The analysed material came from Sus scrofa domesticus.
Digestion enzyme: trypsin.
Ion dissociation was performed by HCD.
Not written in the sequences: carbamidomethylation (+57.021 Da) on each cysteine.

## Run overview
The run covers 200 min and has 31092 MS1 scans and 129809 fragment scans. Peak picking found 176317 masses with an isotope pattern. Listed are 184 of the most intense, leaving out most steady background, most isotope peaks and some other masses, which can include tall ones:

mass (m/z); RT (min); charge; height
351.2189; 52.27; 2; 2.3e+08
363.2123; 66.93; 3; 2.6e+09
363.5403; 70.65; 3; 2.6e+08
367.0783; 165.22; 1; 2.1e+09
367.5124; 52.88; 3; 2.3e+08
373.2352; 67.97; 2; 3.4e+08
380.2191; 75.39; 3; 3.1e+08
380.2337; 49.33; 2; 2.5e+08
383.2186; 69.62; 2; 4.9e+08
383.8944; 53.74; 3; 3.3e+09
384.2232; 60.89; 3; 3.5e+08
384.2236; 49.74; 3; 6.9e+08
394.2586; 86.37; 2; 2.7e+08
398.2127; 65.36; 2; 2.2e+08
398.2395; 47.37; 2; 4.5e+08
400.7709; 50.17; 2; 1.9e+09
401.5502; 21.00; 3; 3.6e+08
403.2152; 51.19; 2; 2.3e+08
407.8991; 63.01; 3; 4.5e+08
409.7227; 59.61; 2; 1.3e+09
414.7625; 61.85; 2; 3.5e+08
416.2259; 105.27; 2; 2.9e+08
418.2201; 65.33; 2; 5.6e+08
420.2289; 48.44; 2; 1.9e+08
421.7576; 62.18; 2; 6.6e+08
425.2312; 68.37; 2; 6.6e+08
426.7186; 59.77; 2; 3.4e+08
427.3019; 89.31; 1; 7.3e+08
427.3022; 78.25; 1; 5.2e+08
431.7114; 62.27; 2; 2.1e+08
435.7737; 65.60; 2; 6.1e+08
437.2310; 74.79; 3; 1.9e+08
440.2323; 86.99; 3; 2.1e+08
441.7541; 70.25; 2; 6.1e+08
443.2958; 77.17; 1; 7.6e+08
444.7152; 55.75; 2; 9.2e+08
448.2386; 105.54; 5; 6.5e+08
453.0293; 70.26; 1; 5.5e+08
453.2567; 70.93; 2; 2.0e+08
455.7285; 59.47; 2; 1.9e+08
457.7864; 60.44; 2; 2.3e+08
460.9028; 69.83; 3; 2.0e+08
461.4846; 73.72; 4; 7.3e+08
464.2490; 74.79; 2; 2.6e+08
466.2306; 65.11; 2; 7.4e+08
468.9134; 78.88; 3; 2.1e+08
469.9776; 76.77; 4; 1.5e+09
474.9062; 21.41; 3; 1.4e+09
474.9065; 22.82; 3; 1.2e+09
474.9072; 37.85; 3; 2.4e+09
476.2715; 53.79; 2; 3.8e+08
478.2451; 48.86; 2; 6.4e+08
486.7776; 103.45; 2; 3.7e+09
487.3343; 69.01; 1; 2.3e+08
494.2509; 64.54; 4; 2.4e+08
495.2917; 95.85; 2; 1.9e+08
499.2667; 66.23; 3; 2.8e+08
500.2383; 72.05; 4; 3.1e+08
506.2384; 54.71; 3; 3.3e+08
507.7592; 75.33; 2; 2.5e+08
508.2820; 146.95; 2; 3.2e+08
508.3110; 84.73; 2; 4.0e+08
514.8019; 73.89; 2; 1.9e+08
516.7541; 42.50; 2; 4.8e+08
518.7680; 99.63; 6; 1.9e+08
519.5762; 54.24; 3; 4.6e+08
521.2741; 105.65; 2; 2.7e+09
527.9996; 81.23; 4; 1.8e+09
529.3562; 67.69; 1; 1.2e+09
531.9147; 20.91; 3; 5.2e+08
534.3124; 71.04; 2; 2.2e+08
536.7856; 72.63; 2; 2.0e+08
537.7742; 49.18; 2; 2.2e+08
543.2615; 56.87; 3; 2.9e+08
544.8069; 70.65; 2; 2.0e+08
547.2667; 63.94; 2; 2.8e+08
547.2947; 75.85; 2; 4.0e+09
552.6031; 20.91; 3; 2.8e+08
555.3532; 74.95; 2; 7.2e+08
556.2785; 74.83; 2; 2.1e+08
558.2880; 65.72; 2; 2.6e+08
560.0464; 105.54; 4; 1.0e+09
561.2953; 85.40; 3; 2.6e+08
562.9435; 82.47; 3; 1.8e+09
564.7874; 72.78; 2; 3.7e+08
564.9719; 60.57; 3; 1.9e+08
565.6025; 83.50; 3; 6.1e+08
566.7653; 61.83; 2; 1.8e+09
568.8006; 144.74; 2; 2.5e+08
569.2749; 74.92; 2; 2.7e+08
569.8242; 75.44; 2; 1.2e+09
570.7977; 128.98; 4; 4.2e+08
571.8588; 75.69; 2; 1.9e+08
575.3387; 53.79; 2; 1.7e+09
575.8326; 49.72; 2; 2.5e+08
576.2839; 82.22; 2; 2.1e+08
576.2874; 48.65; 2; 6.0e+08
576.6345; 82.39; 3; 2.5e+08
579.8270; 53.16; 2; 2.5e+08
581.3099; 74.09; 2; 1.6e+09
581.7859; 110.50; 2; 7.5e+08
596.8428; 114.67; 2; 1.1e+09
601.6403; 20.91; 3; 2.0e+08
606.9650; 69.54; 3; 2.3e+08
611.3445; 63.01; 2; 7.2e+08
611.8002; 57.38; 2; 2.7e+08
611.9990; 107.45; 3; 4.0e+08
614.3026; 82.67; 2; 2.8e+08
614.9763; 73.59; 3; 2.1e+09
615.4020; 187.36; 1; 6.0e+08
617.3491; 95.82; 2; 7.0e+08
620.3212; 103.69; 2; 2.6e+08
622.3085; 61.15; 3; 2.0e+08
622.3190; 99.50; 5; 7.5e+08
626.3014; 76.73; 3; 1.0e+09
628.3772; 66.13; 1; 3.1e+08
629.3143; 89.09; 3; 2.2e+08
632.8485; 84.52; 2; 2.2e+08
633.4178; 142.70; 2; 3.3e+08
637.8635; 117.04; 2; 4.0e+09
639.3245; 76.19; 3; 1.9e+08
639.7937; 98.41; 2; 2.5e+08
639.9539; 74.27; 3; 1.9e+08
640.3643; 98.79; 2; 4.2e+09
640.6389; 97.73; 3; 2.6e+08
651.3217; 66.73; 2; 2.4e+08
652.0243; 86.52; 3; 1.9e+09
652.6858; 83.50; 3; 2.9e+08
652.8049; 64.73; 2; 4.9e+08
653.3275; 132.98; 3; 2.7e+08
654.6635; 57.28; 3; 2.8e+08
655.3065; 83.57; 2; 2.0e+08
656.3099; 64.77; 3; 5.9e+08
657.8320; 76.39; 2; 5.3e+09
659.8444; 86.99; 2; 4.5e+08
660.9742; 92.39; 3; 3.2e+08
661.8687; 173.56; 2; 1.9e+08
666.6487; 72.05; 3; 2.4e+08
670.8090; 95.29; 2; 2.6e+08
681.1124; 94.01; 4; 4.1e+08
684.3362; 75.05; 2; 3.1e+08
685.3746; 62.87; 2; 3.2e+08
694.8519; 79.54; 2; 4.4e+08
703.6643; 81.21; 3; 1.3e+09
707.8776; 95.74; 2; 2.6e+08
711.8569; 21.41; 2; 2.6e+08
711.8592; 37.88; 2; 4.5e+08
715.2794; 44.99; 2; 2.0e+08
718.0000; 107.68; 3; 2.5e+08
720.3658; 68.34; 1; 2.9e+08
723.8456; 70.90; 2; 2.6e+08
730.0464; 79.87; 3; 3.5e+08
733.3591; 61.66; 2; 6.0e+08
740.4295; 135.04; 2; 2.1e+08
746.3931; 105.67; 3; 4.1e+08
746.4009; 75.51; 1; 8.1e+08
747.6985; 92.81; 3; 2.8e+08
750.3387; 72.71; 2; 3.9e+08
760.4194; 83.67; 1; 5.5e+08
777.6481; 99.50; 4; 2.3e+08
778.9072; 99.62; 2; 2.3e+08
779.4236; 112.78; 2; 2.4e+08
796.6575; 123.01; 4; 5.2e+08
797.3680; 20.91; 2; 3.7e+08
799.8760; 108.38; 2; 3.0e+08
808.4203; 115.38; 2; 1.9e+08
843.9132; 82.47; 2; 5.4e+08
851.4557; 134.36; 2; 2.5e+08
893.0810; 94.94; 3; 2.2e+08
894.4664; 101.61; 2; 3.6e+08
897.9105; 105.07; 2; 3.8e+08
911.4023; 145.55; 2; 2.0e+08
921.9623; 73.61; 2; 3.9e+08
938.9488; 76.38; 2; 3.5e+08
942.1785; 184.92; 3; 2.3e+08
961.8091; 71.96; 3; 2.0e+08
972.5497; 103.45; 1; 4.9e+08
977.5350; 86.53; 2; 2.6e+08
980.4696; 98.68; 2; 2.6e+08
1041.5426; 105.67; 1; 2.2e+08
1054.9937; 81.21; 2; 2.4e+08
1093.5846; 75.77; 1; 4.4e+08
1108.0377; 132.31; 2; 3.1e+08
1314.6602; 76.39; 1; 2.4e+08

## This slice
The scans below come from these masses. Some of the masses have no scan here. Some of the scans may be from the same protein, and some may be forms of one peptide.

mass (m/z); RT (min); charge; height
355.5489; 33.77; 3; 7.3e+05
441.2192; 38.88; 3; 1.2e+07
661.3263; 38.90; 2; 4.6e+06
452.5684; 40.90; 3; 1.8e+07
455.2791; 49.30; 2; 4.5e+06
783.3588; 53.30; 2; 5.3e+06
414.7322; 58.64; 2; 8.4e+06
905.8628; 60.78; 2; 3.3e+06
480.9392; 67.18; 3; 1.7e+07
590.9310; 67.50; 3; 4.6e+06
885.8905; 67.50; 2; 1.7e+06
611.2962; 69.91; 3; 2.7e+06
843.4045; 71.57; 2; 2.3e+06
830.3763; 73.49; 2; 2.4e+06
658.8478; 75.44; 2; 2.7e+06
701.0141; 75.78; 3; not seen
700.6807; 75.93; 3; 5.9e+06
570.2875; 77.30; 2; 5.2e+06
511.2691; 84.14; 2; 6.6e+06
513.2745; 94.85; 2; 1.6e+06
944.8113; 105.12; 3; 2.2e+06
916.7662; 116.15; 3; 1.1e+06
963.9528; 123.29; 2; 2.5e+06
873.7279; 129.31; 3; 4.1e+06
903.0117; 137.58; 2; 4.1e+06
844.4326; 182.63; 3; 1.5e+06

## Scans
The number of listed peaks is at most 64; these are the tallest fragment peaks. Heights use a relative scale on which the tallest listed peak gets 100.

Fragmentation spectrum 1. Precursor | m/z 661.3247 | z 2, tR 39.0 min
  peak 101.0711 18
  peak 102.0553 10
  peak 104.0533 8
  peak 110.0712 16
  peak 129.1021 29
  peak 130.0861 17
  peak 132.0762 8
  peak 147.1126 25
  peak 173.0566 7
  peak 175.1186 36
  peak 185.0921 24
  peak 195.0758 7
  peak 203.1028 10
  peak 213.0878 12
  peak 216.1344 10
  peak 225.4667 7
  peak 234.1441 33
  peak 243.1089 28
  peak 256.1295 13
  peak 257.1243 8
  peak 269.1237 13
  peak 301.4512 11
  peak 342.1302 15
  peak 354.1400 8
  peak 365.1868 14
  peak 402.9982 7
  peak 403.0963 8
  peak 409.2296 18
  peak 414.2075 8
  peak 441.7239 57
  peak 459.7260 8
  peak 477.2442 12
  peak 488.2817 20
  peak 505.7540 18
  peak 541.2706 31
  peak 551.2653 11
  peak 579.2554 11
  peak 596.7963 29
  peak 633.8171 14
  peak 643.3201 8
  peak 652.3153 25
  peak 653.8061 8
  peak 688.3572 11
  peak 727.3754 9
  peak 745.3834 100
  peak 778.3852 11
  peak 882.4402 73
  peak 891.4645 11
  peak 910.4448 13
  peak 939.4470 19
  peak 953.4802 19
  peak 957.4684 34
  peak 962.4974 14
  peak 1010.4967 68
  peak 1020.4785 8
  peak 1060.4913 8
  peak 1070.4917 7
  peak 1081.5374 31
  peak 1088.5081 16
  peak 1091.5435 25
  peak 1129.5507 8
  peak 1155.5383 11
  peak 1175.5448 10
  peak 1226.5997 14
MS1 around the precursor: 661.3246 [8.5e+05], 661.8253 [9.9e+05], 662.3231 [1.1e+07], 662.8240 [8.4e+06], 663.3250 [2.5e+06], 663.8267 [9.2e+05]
Annotation:
957.4684 → b8
234.1441 → y2
596.7963 → y10++
129.1021 → y1-H2O
652.3153 → precursor-H2O++
147.1126 → y1
1091.5435 → y9
939.4470 → b8-H2O
101.0711 → immonium Q
130.0861 → y1-NH3
1088.5081 → b9
342.1302 → b3-H2O
962.4974 → y8
365.1868 → y3
213.0878 → b2-H2O
579.2554 → b10-H2O++
778.3852 → y6
891.4645 → y7
203.1028 → a2
216.1344 → y2-H2O
1175.5448 → b10
102.0553 → a1
414.2075 → internal RQE
104.0533 → immonium M
1070.4917 → b9-H2O
ID: ETEALRQEMSK [0.99]

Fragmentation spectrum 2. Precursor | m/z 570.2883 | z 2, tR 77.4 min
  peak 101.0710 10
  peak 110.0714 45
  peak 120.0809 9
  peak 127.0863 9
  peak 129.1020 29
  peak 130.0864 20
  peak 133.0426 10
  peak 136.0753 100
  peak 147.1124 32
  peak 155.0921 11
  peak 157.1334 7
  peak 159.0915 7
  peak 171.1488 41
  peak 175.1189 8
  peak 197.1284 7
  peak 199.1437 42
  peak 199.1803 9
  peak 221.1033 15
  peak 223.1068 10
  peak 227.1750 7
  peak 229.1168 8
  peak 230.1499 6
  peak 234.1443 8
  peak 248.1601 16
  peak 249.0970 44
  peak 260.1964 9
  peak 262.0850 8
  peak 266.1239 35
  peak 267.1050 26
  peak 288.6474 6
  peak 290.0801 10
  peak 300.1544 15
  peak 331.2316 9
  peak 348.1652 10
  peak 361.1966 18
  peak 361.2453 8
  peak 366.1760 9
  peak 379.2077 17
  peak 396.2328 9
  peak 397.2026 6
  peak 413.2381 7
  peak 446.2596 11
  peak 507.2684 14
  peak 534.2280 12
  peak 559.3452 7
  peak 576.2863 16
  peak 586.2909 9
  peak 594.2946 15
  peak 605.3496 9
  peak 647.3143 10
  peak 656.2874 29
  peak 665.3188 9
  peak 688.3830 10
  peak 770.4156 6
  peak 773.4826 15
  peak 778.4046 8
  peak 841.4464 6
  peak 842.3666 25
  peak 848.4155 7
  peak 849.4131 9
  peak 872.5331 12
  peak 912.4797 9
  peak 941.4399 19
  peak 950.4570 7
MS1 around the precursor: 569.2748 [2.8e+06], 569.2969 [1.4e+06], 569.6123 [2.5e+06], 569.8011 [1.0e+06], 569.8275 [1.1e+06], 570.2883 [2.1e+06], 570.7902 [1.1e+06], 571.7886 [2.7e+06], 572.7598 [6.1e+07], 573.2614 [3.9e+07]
Annotation:
136.0753 → immonium Y
199.1437 → b2
171.1488 → a2
147.1124 → y1
656.2874 → y6
129.1020 → y1-H2O
842.3666 → y7
130.0864 → y1-NH3
941.4399 → y8
234.1443 → y2
159.0915 → immonium W
ID: VVVWGSDYSK [0.99]

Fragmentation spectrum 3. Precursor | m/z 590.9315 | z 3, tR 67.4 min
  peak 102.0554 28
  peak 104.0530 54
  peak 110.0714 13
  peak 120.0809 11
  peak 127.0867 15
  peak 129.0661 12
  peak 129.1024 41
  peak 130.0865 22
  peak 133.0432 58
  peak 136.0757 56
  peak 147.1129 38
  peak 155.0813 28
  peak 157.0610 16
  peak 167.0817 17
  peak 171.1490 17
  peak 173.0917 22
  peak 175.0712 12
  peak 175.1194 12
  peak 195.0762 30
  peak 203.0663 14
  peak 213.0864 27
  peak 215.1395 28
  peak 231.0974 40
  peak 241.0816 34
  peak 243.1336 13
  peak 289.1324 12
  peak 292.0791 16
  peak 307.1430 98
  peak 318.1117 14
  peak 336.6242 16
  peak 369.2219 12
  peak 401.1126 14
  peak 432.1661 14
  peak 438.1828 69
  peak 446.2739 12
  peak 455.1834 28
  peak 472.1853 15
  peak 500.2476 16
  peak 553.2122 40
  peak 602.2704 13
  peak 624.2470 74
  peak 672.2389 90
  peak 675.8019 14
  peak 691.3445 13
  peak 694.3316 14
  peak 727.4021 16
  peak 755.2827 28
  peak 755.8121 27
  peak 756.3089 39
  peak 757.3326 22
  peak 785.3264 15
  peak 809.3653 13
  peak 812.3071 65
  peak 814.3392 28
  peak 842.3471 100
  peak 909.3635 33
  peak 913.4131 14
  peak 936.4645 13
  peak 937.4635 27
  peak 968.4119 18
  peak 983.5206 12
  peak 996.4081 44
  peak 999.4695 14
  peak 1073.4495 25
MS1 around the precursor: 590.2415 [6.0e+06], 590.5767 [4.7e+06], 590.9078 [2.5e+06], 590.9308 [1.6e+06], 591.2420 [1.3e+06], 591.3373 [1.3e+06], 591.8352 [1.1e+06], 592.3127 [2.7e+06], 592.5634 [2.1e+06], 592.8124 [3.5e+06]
Annotation:
136.0757 → immonium Y
104.0530 → immonium M
129.1024 → y1-H2O
147.1129 → y1
909.3635 → b7
755.2827 → b6-NH3
455.1834 → b7++
130.0865 → y1-NH3
500.2476 → y10++
203.0663 → b2
694.3316 → y13-H2O++
110.0714 → immonium H
175.0712 → a2
120.0809 → immonium F
ID: SDYMFQHNADGSSALK [0.90]
Probably co-isolated: EECDRLGPGMADMCK, 3+, precursor 590.24. Ions: y2 307.1430, y3 438.1828, y4 553.2122, y5 624.2470, y7 812.3071

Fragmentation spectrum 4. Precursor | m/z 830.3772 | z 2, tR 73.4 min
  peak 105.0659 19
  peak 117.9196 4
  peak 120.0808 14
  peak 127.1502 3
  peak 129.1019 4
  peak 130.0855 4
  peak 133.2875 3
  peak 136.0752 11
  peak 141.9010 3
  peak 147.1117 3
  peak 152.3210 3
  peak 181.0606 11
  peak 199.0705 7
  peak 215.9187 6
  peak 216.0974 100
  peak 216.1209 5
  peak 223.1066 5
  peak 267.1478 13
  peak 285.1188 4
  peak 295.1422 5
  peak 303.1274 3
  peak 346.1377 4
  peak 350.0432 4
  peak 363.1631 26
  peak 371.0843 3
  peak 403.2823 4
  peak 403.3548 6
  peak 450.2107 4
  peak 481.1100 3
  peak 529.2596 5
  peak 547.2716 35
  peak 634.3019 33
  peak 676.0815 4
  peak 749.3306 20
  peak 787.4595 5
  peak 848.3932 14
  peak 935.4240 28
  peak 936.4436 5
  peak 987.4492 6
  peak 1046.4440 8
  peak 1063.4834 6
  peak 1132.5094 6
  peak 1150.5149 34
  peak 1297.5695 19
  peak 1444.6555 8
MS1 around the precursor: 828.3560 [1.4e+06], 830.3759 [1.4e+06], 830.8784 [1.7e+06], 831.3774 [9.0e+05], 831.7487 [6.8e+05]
Annotation:
216.0974 → b2
547.2716 → y5
1150.5149 → y11
634.3019 → y6
935.4240 → y9
363.1631 → b3
749.3306 → y7
1297.5695 → b12
848.3932 → y8
120.0808 → immonium F
267.1478 → internal FF-CO
1444.6555 → y13
1046.4440 → y10-NH3
199.0705 → b2-NH3
1063.4834 → y10
1132.5094 → y11-H2O
529.2596 → y5-H2O
295.1422 → internal FF
129.1019 → y1-H2O
346.1377 → b3-NH3
450.2107 → y4
130.0855 → y1-NH3
285.1188 → internal SQS-H2O
147.1117 → y1
303.1274 → internal SQS
ID: SQFFSQSVDSPSSEK [0.99]

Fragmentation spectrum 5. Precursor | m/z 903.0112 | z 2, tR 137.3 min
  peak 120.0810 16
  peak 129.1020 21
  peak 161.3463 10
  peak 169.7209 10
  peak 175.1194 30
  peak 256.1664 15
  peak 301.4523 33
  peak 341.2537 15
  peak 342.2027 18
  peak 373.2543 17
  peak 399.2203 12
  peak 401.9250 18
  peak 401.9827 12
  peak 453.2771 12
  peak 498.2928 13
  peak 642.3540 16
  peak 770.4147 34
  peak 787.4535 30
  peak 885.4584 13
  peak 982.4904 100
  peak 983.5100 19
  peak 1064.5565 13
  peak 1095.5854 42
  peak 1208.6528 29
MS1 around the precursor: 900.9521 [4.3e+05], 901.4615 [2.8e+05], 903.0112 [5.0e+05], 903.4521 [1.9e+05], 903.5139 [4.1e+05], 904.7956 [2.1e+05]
Annotation:
982.4904 → y9
1095.5854 → y10
770.4147 → y7
175.1194 → y1
1208.6528 → y11
129.1020 → a2
342.2027 → internal VLE
642.3540 → y6
256.1664 → b3
498.2928 → b5
885.4584 → y8
ID: VGVLEVLLPDQPEAVAR [0.99]

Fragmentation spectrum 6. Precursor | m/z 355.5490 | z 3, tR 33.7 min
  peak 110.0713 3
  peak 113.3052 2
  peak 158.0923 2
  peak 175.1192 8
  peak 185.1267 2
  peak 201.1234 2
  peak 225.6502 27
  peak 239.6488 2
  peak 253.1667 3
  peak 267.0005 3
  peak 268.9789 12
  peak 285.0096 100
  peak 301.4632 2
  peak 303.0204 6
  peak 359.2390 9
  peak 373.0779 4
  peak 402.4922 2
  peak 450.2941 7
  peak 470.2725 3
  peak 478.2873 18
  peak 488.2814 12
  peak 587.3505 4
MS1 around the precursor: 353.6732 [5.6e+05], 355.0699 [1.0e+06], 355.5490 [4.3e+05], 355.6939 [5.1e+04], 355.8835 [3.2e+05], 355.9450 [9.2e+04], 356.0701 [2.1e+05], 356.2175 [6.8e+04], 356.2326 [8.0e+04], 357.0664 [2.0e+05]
Annotation:
478.2873 → b4
488.2814 → y4
359.2390 → y3
175.1192 → y1
450.2941 → a4
587.3505 → y5
470.2725 → y4-H2O
253.1667 → b2-NH3
110.0713 → immonium H
239.6488 → b4++
158.0923 → y1-NH3
ID: LRAHVEALR [0.99]

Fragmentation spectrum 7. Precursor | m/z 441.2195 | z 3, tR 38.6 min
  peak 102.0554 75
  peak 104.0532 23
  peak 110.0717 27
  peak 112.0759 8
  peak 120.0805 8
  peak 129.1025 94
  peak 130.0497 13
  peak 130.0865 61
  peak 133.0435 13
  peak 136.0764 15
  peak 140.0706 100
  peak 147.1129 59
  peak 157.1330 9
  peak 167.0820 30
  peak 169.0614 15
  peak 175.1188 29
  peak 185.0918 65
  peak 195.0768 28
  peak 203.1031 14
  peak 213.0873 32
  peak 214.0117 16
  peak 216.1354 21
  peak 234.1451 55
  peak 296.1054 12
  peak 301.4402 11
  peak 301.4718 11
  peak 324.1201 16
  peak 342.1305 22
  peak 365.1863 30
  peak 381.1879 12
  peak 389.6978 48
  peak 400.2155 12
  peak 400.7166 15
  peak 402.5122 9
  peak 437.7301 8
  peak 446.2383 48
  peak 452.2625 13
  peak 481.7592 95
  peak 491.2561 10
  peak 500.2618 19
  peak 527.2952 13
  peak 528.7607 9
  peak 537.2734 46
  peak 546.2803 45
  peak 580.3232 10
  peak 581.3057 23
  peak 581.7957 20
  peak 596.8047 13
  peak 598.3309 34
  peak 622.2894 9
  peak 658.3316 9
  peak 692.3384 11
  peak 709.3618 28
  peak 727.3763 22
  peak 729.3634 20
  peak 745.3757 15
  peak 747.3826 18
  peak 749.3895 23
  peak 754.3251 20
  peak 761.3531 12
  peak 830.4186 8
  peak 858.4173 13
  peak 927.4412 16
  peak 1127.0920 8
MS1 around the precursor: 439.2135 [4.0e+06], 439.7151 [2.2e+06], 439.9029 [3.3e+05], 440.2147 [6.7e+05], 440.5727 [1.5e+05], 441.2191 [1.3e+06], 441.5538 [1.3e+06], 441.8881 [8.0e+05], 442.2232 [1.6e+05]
Same neutral mass as scan 1, at another charge and at about the same time. The peaks in common include scan 1's y1, y2, y3 and y10++.
Annotation:
481.7592 → y8++
129.1025 → y1-H2O
102.0554 → a1
130.0865 → y1-NH3
147.1129 → y1
234.1451 → y2
446.2383 → y7++
389.6978 → y6++
537.2734 → y9-H2O++
546.2803 → y9++
213.0873 → b2-H2O
365.1863 → y3
104.0532 → immonium M
342.1305 → b3-H2O
216.1354 → y2-H2O
203.1031 → a2
527.2952 → internal LRQE
596.8047 → y10++
381.1879 → y6-NH3++
622.2894 → y5
437.7301 → y7-NH3++
ID: ETEALRQEMSK [0.99]

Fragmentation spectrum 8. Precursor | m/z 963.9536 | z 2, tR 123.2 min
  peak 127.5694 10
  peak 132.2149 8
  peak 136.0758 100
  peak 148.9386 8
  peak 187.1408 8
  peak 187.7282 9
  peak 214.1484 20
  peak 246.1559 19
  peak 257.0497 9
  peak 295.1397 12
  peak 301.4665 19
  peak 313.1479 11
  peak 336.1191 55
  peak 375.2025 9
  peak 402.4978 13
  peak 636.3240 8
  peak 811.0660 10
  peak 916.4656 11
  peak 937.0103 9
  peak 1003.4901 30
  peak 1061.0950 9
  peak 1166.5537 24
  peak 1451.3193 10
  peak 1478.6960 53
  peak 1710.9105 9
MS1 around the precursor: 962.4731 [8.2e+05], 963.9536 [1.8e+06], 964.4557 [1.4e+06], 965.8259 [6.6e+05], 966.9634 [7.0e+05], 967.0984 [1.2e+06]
Annotation:
136.0758 → immonium Y
336.1191 → b3
1478.6960 → y12
1003.4901 → y8
1166.5537 → y9
246.1559 → y2
295.1397 → internal PSQ-H2O
313.1479 → internal PSQ
916.4656 → y7
375.2025 → y3
ID: DGYIPSQYSLQNWEAR [0.90]

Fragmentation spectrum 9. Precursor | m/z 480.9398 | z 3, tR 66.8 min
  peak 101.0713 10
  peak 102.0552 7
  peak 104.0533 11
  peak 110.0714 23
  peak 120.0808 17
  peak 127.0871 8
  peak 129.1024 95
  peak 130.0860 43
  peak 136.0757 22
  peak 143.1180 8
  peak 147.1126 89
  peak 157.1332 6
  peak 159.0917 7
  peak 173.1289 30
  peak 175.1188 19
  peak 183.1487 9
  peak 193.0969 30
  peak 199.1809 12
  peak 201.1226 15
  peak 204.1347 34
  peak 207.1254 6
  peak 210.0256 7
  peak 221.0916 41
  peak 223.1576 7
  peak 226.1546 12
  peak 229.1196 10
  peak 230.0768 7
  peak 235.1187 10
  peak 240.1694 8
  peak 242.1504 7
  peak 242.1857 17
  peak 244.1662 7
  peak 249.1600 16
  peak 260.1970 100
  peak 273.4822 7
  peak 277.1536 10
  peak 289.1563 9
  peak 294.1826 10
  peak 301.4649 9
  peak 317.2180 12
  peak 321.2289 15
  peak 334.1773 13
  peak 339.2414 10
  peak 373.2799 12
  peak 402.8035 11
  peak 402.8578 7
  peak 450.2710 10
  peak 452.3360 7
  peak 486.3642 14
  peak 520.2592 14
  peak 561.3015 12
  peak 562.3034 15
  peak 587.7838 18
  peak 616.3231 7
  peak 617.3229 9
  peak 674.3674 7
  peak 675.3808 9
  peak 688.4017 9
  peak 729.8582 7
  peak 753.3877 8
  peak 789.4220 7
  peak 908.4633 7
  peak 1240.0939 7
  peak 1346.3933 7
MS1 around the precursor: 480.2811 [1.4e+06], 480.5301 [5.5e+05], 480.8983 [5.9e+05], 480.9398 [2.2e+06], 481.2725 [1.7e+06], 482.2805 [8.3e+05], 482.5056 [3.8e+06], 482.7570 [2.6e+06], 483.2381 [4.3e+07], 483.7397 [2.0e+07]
Annotation:
260.1970 → y2
129.1024 → y1-H2O
147.1126 → y1
130.0860 → y1-NH3
242.1857 → y2-H2O
321.2289 → b3-H2O
486.3642 → y4
373.2799 → y3
226.1546 → b2
101.0713 → immonium Q
339.2414 → b3
450.2710 → b4-NH3
753.3877 → b7
ID: KPLQGDNSDLLLK [0.99]

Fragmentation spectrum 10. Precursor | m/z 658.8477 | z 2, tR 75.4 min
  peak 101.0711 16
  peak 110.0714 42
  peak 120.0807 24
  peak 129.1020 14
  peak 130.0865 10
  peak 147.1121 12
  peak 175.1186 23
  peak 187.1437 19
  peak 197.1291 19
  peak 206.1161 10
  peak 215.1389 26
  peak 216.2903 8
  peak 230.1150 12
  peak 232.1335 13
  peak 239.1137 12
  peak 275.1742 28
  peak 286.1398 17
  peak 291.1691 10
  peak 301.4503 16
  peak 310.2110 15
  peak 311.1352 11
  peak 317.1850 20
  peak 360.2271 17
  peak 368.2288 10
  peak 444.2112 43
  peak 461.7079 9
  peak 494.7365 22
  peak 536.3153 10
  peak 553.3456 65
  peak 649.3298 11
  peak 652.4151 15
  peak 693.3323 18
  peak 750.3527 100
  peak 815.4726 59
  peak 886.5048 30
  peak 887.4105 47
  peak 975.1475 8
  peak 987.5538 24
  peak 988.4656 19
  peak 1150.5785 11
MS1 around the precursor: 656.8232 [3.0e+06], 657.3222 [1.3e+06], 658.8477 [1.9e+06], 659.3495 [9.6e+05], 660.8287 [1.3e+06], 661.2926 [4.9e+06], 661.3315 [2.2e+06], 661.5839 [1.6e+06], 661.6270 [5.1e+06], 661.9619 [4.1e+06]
Annotation:
553.3456 → y5
815.4726 → y7
886.5048 → y8
987.5538 → y9
175.1186 → y1
101.0711 → immonium Q
652.4151 → y6
536.3153 → y5-NH3
368.2288 → y3-NH3
ID: SNQTAYVPAPLR [0.90]

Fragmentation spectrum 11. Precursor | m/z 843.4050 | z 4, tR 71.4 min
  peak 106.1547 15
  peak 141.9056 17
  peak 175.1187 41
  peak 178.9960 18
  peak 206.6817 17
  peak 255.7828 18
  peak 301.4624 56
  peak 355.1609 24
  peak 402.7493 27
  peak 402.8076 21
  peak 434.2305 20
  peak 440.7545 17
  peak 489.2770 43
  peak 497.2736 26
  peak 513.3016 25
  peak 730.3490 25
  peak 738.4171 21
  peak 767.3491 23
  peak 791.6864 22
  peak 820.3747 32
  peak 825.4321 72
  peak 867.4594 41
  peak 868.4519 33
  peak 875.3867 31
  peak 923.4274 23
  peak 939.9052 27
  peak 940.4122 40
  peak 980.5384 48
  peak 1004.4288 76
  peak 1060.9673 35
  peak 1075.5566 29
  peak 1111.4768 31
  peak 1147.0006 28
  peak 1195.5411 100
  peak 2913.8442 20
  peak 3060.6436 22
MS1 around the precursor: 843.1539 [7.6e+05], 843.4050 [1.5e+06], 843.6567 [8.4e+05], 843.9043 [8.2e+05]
Annotation:
1195.5411 → y21++
1004.4288 → y17++
980.5384 → b9
489.2770 → y4
175.1187 → y1
867.4594 → b8
940.4122 → y16++ 13C
1060.9673 → y18++
820.3747 → y7
1111.4768 → y19++
875.3867 → y15++
1147.0006 → y20++
939.9052 → y16++
513.3016 → b5
355.1609 → internal PQE
767.3491 → y13++
738.4171 → b7
434.2305 → b8++
ID: KPSSLPQELPATIEETDANRQEDESDGEKR via the M+1 peak [0.90]

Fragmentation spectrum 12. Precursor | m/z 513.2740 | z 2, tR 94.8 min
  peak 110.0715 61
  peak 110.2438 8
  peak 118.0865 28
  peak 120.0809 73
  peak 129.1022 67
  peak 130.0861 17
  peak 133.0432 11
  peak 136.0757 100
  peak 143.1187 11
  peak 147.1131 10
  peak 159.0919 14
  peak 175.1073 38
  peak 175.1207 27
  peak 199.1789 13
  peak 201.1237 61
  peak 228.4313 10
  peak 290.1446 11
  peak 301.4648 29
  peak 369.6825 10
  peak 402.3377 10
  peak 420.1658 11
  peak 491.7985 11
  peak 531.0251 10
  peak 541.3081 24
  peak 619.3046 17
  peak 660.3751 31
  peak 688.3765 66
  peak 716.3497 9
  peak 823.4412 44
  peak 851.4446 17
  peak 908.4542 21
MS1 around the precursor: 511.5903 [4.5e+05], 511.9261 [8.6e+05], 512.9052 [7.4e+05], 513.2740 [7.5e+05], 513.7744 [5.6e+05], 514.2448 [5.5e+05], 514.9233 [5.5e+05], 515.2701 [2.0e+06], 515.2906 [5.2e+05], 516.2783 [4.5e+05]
Annotation:
136.0757 → immonium Y
120.0809 → immonium F
688.3765 → b6
823.4412 → a7
175.1073 → y2
118.0865 → y1
541.3081 → b5
908.4542 → b8
851.4446 → b7
ID: ERLAAFYGV [0.98]

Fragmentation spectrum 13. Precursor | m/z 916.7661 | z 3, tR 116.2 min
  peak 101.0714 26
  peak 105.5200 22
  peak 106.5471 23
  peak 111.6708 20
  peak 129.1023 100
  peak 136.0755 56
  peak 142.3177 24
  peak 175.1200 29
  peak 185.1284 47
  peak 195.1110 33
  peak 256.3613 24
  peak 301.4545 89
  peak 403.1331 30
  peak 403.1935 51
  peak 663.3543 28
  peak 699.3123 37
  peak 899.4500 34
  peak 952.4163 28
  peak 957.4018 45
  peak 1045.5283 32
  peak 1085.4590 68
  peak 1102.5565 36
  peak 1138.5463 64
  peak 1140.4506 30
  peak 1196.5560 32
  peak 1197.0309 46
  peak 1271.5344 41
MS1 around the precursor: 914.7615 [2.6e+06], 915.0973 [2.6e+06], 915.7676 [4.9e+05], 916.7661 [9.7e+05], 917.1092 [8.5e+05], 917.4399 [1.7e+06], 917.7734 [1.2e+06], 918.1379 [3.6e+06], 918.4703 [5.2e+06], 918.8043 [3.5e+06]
Annotation:
1085.4590 → y8
136.0755 → immonium Y
1197.0309 → b19-NH3++
957.4018 → y7
1271.5344 → y9
699.3123 → y5
1196.5560 → b19-H2O++
175.1200 → y1
952.4163 → y14++
101.0714 → immonium Q
ID: KVQPYLDDFQNKWQEEMETYR via the M+1 peak [0.90]

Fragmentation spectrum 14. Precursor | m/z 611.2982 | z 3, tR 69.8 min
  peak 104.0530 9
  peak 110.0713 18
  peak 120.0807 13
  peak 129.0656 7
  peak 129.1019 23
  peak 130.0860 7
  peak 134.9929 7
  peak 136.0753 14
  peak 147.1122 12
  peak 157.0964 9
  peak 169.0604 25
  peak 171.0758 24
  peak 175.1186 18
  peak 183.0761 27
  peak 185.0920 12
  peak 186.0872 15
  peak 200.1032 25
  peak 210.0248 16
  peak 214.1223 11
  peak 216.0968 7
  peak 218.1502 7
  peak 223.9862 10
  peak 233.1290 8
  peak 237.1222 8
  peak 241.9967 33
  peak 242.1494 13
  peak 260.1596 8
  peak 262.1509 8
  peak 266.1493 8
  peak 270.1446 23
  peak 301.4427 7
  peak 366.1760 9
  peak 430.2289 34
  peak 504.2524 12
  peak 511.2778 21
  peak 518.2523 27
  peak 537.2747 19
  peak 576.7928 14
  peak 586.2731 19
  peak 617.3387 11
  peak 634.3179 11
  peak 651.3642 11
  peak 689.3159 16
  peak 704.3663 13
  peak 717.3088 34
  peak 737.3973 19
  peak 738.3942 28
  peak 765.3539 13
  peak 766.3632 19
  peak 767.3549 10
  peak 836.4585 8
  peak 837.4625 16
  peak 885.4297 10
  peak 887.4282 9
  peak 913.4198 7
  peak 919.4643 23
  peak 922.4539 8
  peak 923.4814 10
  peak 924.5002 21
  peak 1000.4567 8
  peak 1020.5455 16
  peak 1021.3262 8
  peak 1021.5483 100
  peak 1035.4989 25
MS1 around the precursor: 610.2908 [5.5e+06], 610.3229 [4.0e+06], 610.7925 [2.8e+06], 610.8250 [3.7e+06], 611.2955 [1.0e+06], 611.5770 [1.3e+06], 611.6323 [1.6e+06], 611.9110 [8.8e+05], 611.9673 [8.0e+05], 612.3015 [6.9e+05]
Annotation:
717.3088 → b5
919.4643 → y8
586.2731 → b4
175.1186 → y1
689.3159 → a5
704.3663 → y6
504.2524 → y4
617.3387 → y5
104.0530 → immonium M
1000.4567 → b8
913.4198 → b7
ID: RWENMPVSQSLQSNR [0.90]
Probably co-isolated: AQPSVSLGAAYR, 2+, precursor 610.32. Ions: b2 200.1032, y5 537.2747, y7 737.3973, y8 836.4585, y10 1020.5455

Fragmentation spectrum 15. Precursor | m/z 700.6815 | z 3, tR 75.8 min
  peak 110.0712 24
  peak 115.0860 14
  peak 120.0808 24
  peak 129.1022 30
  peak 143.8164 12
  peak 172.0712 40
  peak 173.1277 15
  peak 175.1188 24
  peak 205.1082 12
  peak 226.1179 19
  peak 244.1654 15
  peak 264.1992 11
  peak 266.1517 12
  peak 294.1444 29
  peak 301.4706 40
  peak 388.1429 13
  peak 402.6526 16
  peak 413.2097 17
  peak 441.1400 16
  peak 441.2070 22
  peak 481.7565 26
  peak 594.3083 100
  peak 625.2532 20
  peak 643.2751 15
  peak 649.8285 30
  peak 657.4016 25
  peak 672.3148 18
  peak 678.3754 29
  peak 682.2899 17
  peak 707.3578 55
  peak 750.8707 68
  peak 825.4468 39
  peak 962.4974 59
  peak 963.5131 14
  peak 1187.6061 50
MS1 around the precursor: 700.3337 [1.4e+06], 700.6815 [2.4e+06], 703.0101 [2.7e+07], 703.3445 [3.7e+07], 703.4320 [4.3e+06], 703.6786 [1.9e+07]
Annotation:
594.3083 → y10++
750.8707 → y13++
962.4974 → y8
707.3578 → y12++
1187.6061 → y10
172.0712 → b2
825.4468 → y7
649.8285 → y11-H2O++
678.3754 → y6
481.7565 → y8++
110.0712 → immonium H
175.1188 → y1
120.0808 → immonium F
226.1179 → internal PQ
388.1429 → b4
ID: GNTDIVSPEPQHFTTTVTR [0.99]

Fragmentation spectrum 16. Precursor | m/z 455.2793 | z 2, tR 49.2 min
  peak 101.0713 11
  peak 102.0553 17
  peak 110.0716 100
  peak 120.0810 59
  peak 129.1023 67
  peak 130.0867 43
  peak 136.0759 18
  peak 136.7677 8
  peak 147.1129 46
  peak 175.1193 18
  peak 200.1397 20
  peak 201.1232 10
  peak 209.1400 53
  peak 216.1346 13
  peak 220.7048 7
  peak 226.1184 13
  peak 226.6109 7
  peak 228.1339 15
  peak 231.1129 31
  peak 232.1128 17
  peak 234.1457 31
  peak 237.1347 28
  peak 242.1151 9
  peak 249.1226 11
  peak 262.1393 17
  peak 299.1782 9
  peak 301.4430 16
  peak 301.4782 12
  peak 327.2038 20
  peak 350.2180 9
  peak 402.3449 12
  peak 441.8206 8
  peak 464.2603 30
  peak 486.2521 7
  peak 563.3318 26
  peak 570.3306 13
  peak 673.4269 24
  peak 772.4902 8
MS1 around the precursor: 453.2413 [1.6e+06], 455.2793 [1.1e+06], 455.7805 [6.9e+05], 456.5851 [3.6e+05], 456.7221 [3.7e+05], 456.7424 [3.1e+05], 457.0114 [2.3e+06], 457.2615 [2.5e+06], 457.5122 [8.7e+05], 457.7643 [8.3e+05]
Annotation:
110.0716 → immonium H
129.1023 → y1-H2O
209.1400 → a2
147.1129 → y1
130.0867 → y1-NH3
234.1457 → y2
464.2603 → b4
237.1347 → b2
563.3318 → b5
673.4269 → y6
327.2038 → internal VLN
200.1397 → internal LN-CO
228.1339 → internal LN
216.1346 → y2-H2O
201.1232 → internal LS
350.2180 → b3
772.4902 → y7
ID: HVLNVLSK [0.99]

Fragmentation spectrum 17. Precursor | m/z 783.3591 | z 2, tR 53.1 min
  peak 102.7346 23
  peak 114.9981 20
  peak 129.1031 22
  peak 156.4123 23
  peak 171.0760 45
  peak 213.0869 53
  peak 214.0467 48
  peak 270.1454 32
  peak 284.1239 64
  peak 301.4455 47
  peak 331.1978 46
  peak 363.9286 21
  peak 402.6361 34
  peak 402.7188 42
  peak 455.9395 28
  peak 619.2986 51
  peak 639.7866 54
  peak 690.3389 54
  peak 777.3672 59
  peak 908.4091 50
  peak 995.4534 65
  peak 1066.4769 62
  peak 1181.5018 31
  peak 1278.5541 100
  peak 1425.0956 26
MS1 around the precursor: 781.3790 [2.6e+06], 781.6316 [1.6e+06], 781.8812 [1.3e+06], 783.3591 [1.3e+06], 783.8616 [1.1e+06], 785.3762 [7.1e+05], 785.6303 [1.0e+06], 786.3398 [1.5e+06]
Annotation:
1278.5541 → y14
995.4534 → y11
284.1239 → internal PDA
1066.4769 → y12
777.3672 → y9
690.3389 → y8
639.7866 → y14++
213.0869 → internal PD
619.2986 → y7
908.4091 → y10
331.1978 → y3
171.0760 → b2-H2O
270.1454 → b3-H2O
1181.5018 → y13
129.1031 → y1-H2O
ID: TSVPDASMSAGSGSPSK [0.99]

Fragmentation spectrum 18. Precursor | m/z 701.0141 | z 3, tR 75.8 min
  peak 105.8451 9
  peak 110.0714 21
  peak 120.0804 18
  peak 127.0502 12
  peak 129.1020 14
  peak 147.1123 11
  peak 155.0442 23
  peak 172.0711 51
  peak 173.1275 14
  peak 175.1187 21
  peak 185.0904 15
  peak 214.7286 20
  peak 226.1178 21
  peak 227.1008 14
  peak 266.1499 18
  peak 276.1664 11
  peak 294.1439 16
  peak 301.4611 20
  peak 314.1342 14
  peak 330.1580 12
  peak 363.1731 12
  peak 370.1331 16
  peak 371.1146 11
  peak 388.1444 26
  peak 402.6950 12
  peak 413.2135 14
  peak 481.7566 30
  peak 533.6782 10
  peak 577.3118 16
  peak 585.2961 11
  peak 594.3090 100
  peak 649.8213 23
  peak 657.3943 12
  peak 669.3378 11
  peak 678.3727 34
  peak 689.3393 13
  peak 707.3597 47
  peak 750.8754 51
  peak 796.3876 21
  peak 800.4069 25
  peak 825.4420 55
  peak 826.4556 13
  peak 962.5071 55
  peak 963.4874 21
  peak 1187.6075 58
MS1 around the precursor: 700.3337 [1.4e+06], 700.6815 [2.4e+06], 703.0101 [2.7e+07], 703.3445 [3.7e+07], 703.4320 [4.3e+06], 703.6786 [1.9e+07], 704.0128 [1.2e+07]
Annotation:
594.3090 → y10++
1187.6075 → y10
825.4420 → y7
962.5071 → y8
172.0711 → b2
750.8754 → y13++
707.3597 → y12++
678.3727 → y6
481.7566 → y8++
388.1444 → b4
800.4069 → y14++
155.0442 → b2-NH3
649.8213 → y11-H2O++
175.1187 → y1
226.1178 → internal PQ
110.0714 → immonium H
120.0804 → immonium F
370.1331 → b4-H2O
185.0904 → internal SP
227.1008 → internal PE
314.1342 → internal SPE
371.1146 → b4-NH3
585.2961 → y10-H2O++
276.1664 → y2
ID: GNTDIVSPEPQHFTTTVTR via the M+1 peak [0.99]

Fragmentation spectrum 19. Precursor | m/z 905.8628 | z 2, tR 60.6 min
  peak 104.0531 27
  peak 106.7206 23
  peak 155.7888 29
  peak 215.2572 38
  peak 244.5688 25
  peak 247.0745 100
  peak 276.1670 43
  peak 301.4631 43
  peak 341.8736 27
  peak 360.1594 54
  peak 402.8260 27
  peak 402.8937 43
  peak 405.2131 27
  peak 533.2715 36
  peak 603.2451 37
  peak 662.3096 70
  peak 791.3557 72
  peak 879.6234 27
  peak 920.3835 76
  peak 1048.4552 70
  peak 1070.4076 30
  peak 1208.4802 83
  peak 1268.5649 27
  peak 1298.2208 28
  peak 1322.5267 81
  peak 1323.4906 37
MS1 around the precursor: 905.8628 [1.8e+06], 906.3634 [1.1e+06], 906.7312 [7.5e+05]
Annotation:
247.0745 → b2
1208.4802 → y9
1322.5267 → y10
920.3835 → y7
791.3557 → y6
1048.4552 → y8
662.3096 → y5
360.1594 → b3
276.1670 → y2
603.2451 → b5
533.2715 → y4
104.0531 → immonium M
405.2131 → y3
ID: MDLENCQEEEQETR [0.99]

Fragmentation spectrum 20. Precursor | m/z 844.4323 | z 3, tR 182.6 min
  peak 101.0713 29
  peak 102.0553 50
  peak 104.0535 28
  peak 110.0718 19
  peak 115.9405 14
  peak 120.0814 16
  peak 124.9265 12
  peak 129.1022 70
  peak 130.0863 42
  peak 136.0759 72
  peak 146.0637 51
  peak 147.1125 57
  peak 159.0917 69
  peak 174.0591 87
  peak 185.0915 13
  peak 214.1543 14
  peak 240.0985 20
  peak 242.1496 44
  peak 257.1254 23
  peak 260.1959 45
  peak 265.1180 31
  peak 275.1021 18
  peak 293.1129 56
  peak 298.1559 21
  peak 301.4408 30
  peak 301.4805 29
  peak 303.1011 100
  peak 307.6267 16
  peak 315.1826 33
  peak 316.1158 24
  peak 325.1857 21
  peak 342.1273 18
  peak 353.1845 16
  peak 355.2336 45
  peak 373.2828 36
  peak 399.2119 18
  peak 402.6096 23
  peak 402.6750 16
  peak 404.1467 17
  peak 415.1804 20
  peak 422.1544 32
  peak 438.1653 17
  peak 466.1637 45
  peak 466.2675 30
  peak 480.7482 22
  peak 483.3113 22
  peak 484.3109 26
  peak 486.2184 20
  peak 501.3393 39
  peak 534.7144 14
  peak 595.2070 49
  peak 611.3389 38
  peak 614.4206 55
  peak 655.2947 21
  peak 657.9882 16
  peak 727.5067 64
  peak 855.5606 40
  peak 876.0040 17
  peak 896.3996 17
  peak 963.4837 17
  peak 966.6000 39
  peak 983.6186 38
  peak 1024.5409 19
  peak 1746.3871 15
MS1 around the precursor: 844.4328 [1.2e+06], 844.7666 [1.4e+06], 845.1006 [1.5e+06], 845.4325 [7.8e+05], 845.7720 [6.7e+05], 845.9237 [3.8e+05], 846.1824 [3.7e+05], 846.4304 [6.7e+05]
Annotation:
303.1011 → b2
174.0591 → b1
136.0759 → immonium Y
129.1022 → y1-H2O
159.0917 → immonium W
727.5067 → y6
147.1125 → y1
293.1129 → internal EY
614.4206 → y5
146.0637 → a1
102.0553 → immonium E
595.2070 → b4
260.1959 → y2
355.2336 → internal QIL
466.1637 → b3
242.1496 → internal LQ
130.0863 → y1-NH3
855.5606 → y7
501.3393 → y4
966.6000 → y8-NH3
983.6186 → y8
373.2828 → y3
315.1826 → internal WK
422.1544 → internal EYE
265.1180 → internal EY-CO
101.0713 → immonium Q
104.0535 → immonium M
484.3109 → y4-NH3
257.1254 → internal QQ
342.1273 → internal PDE
275.1021 → a2
404.1467 → internal EYE-H2O
876.0040 → y15++
438.1653 → a3
214.1543 → internal LQ-CO
ID: [Acetyl]-MEYEWKPDEQGLQQILQLLK [0.99]

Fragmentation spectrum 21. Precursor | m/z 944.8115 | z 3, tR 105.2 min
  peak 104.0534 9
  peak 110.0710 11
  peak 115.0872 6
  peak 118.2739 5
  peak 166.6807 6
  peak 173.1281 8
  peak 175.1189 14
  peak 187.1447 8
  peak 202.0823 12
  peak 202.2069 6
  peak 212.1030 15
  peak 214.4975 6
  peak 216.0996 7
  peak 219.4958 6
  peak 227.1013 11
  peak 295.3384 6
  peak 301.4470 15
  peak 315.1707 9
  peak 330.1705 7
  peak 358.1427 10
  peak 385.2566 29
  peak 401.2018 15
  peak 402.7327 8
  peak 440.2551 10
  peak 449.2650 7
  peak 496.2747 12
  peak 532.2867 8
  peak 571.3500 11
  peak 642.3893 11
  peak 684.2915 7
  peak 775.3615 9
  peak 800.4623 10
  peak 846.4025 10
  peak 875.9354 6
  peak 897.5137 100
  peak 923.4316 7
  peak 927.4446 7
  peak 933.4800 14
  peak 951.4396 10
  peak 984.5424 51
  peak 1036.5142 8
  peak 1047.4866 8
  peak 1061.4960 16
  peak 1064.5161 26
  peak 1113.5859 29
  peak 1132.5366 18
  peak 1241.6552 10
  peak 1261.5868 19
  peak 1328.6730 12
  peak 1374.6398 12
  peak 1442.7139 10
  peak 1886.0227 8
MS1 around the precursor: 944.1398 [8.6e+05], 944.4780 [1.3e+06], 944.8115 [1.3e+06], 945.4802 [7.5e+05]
Annotation:
897.5137 → y9
984.5424 → y10
1113.5859 → y11
385.2566 → y3
1064.5161 → b9
212.1030 → internal PN
175.1189 → y1
202.0823 → internal NS
1328.6730 → y13
571.3500 → y5
642.3893 → y6
110.0710 → immonium H
227.1013 → internal PE
1442.7139 → y14
440.2551 → y9-H2O++
951.4396 → b8
1241.6552 → y12
358.1427 → b3
800.4623 → y8
104.0534 → immonium M
1047.4866 → b9-NH3
449.2650 → y9++
216.0996 → internal TN
ID: MPETNQLHLPNLNSQESPGTASVPLR via the M+2 peak [0.98]

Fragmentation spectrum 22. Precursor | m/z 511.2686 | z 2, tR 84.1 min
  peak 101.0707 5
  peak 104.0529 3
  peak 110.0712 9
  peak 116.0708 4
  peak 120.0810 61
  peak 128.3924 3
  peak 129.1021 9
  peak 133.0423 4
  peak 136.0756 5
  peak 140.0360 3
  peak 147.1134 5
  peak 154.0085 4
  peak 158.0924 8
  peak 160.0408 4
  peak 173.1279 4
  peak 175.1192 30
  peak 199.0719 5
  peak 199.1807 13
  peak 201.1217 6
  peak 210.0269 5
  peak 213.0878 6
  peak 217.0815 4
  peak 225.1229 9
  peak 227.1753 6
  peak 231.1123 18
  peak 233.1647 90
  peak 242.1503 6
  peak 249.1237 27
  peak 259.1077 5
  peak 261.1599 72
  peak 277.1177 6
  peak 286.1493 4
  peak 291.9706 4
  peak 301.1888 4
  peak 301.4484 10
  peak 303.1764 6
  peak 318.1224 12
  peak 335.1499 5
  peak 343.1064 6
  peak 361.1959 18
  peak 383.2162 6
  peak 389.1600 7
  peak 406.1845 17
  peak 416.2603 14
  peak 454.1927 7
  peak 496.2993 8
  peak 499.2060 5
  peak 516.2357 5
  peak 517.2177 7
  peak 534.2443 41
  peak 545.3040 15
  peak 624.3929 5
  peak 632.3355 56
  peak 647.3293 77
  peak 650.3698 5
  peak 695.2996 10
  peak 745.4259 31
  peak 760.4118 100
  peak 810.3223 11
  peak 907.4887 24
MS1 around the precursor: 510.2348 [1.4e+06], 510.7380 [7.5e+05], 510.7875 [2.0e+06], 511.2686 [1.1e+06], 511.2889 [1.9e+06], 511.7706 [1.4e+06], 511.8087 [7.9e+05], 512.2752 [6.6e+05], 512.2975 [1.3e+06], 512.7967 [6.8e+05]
Annotation:
120.0810 → immonium F
632.3355 → y5
745.4259 → y6
175.1192 → y1
249.1237 → a2
545.3040 → y4
416.2603 → y3
158.0924 → y1-NH3
303.1764 → y2
277.1177 → b2
101.0707 → immonium Q
259.1077 → b2-H2O
286.1493 → y2-NH3
ID: EFLSELQR [0.99]

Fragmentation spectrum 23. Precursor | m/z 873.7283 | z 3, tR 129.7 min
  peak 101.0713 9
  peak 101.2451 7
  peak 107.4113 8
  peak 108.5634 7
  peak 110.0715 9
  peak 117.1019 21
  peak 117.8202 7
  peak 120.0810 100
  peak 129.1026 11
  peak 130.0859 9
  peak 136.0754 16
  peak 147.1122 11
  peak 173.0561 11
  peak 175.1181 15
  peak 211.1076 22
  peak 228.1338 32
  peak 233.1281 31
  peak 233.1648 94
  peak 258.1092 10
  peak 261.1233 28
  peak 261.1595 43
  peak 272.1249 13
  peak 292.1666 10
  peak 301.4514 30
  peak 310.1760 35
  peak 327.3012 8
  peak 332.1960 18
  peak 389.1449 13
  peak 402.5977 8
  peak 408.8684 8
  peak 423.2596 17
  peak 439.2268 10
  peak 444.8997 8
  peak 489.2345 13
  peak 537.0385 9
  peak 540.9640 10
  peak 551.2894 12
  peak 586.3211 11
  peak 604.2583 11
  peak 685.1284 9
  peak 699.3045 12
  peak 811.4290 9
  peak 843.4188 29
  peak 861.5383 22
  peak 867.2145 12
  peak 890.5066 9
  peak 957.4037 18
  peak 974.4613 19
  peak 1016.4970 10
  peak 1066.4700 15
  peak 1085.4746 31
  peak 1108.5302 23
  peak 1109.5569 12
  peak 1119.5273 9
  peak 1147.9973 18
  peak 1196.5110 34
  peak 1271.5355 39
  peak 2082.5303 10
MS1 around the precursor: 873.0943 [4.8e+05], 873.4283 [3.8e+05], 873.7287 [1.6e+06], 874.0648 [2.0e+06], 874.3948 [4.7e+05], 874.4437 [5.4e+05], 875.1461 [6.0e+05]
Annotation:
120.0810 → immonium F
1271.5355 → y9
1196.5110 → y18++
228.1338 → b2
1085.4746 → y8
211.1076 → b2-NH3
957.4037 → y7
1147.9973 → y17++
136.0754 → immonium Y
1066.4700 → y16++
175.1181 → y1
489.2345 → internal PYLD
699.3045 → y5
604.2583 → internal PYLDD
439.2268 → y3
101.0713 → immonium Q
ID: VQPYLDDFQNKWQEEMETYR [0.90]

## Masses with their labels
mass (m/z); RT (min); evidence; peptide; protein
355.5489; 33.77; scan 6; LRAHVEALR; APOA1
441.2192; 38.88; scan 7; ETEALRQEMSK; APOA1
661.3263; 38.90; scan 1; ETEALRQEMSK; APOA1
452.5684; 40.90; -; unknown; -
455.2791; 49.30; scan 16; HVLNVLSK; GSS
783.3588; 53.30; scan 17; TSVPDASMSAGSGSPSK; LIM and calponin homology domains 1 (A0A4X1UXV2)
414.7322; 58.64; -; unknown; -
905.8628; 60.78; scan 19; MDLENCQEEEQETR; LIM and calponin homology domains 1 (A0A4X1UXV2)
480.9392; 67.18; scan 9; KPLQGDNSDLLLK; LIM and calponin homology domains 1 (A0A4X1UXV2)
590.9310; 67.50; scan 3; SDYMFQHNADGSSALK; GSS
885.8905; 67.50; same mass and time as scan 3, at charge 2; SDYMFQHNADGSSALK; GSS
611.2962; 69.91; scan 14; RWENMPVSQSLQSNR; VPS36
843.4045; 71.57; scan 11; KPSSLPQELPATIEETDANRQEDESDGEKR via the M+1 peak; LIM and calponin homology domains 1 (A0A4X1UXV2)
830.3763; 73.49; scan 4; SQFFSQSVDSPSSEK; LIM and calponin homology domains 1 (A0A4X1UXV2)
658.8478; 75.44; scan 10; SNQTAYVPAPLR; LIM and calponin homology domains 1 (A0A4X1UXV2)
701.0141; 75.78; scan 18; GNTDIVSPEPQHFTTTVTR via the M+1 peak; LIM and calponin homology domains 1 (A0A4X1UXV2)
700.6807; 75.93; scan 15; GNTDIVSPEPQHFTTTVTR; LIM and calponin homology domains 1 (A0A4X1UXV2)
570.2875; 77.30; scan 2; VVVWGSDYSK; EML2
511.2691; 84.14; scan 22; EFLSELQR; Septin 8 (A0A8D1CP08)
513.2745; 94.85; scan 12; ERLAAFYGV; TNPO1
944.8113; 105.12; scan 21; MPETNQLHLPNLNSQESPGTASVPLR via the M+2 peak; LIM and calponin homology domains 1 (A0A4X1UXV2)
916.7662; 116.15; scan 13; KVQPYLDDFQNKWQEEMETYR via the M+1 peak; APOA1
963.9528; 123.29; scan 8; DGYIPSQYSLQNWEAR; GSS
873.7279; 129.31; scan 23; VQPYLDDFQNKWQEEMETYR; APOA1
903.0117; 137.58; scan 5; VGVLEVLLPDQPEAVAR; GSS
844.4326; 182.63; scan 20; [Acetyl]-MEYEWKPDEQGLQQILQLLK; TNPO1

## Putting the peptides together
- Scans 1, 6, 7, 13 and 23: 4 peptides of Apolipoprotein A-I (APOA1, P18648). These scans cover residues 101-111, 119-139 and 175-183 of its 265 residues.
- Scans 3, 5, 8 and 16: 4 peptides of Glutathione synthetase (GSS, A0A8D1Z3Q1). These scans cover residues 126-141, 165-172, 268-283 and 314-330 of its 474 residues.
- Scans 4, 9, 10, 11, 15, 17, 18, 19 and 21: 8 peptides of LIM and calponin homology domains 1 (A0A4X1UXV2). These scans cover residues 274-285, 510-526, 618-647, 650-668, 733-758, 766-780, 882-895 and 898-910 of its 1111 residues.
- Scans 12 and 20: 2 peptides of Transportin-1 (TNPO1, A0A4X1UAB7). These scans cover residues 9-28 and 890-898 of its 898 residues.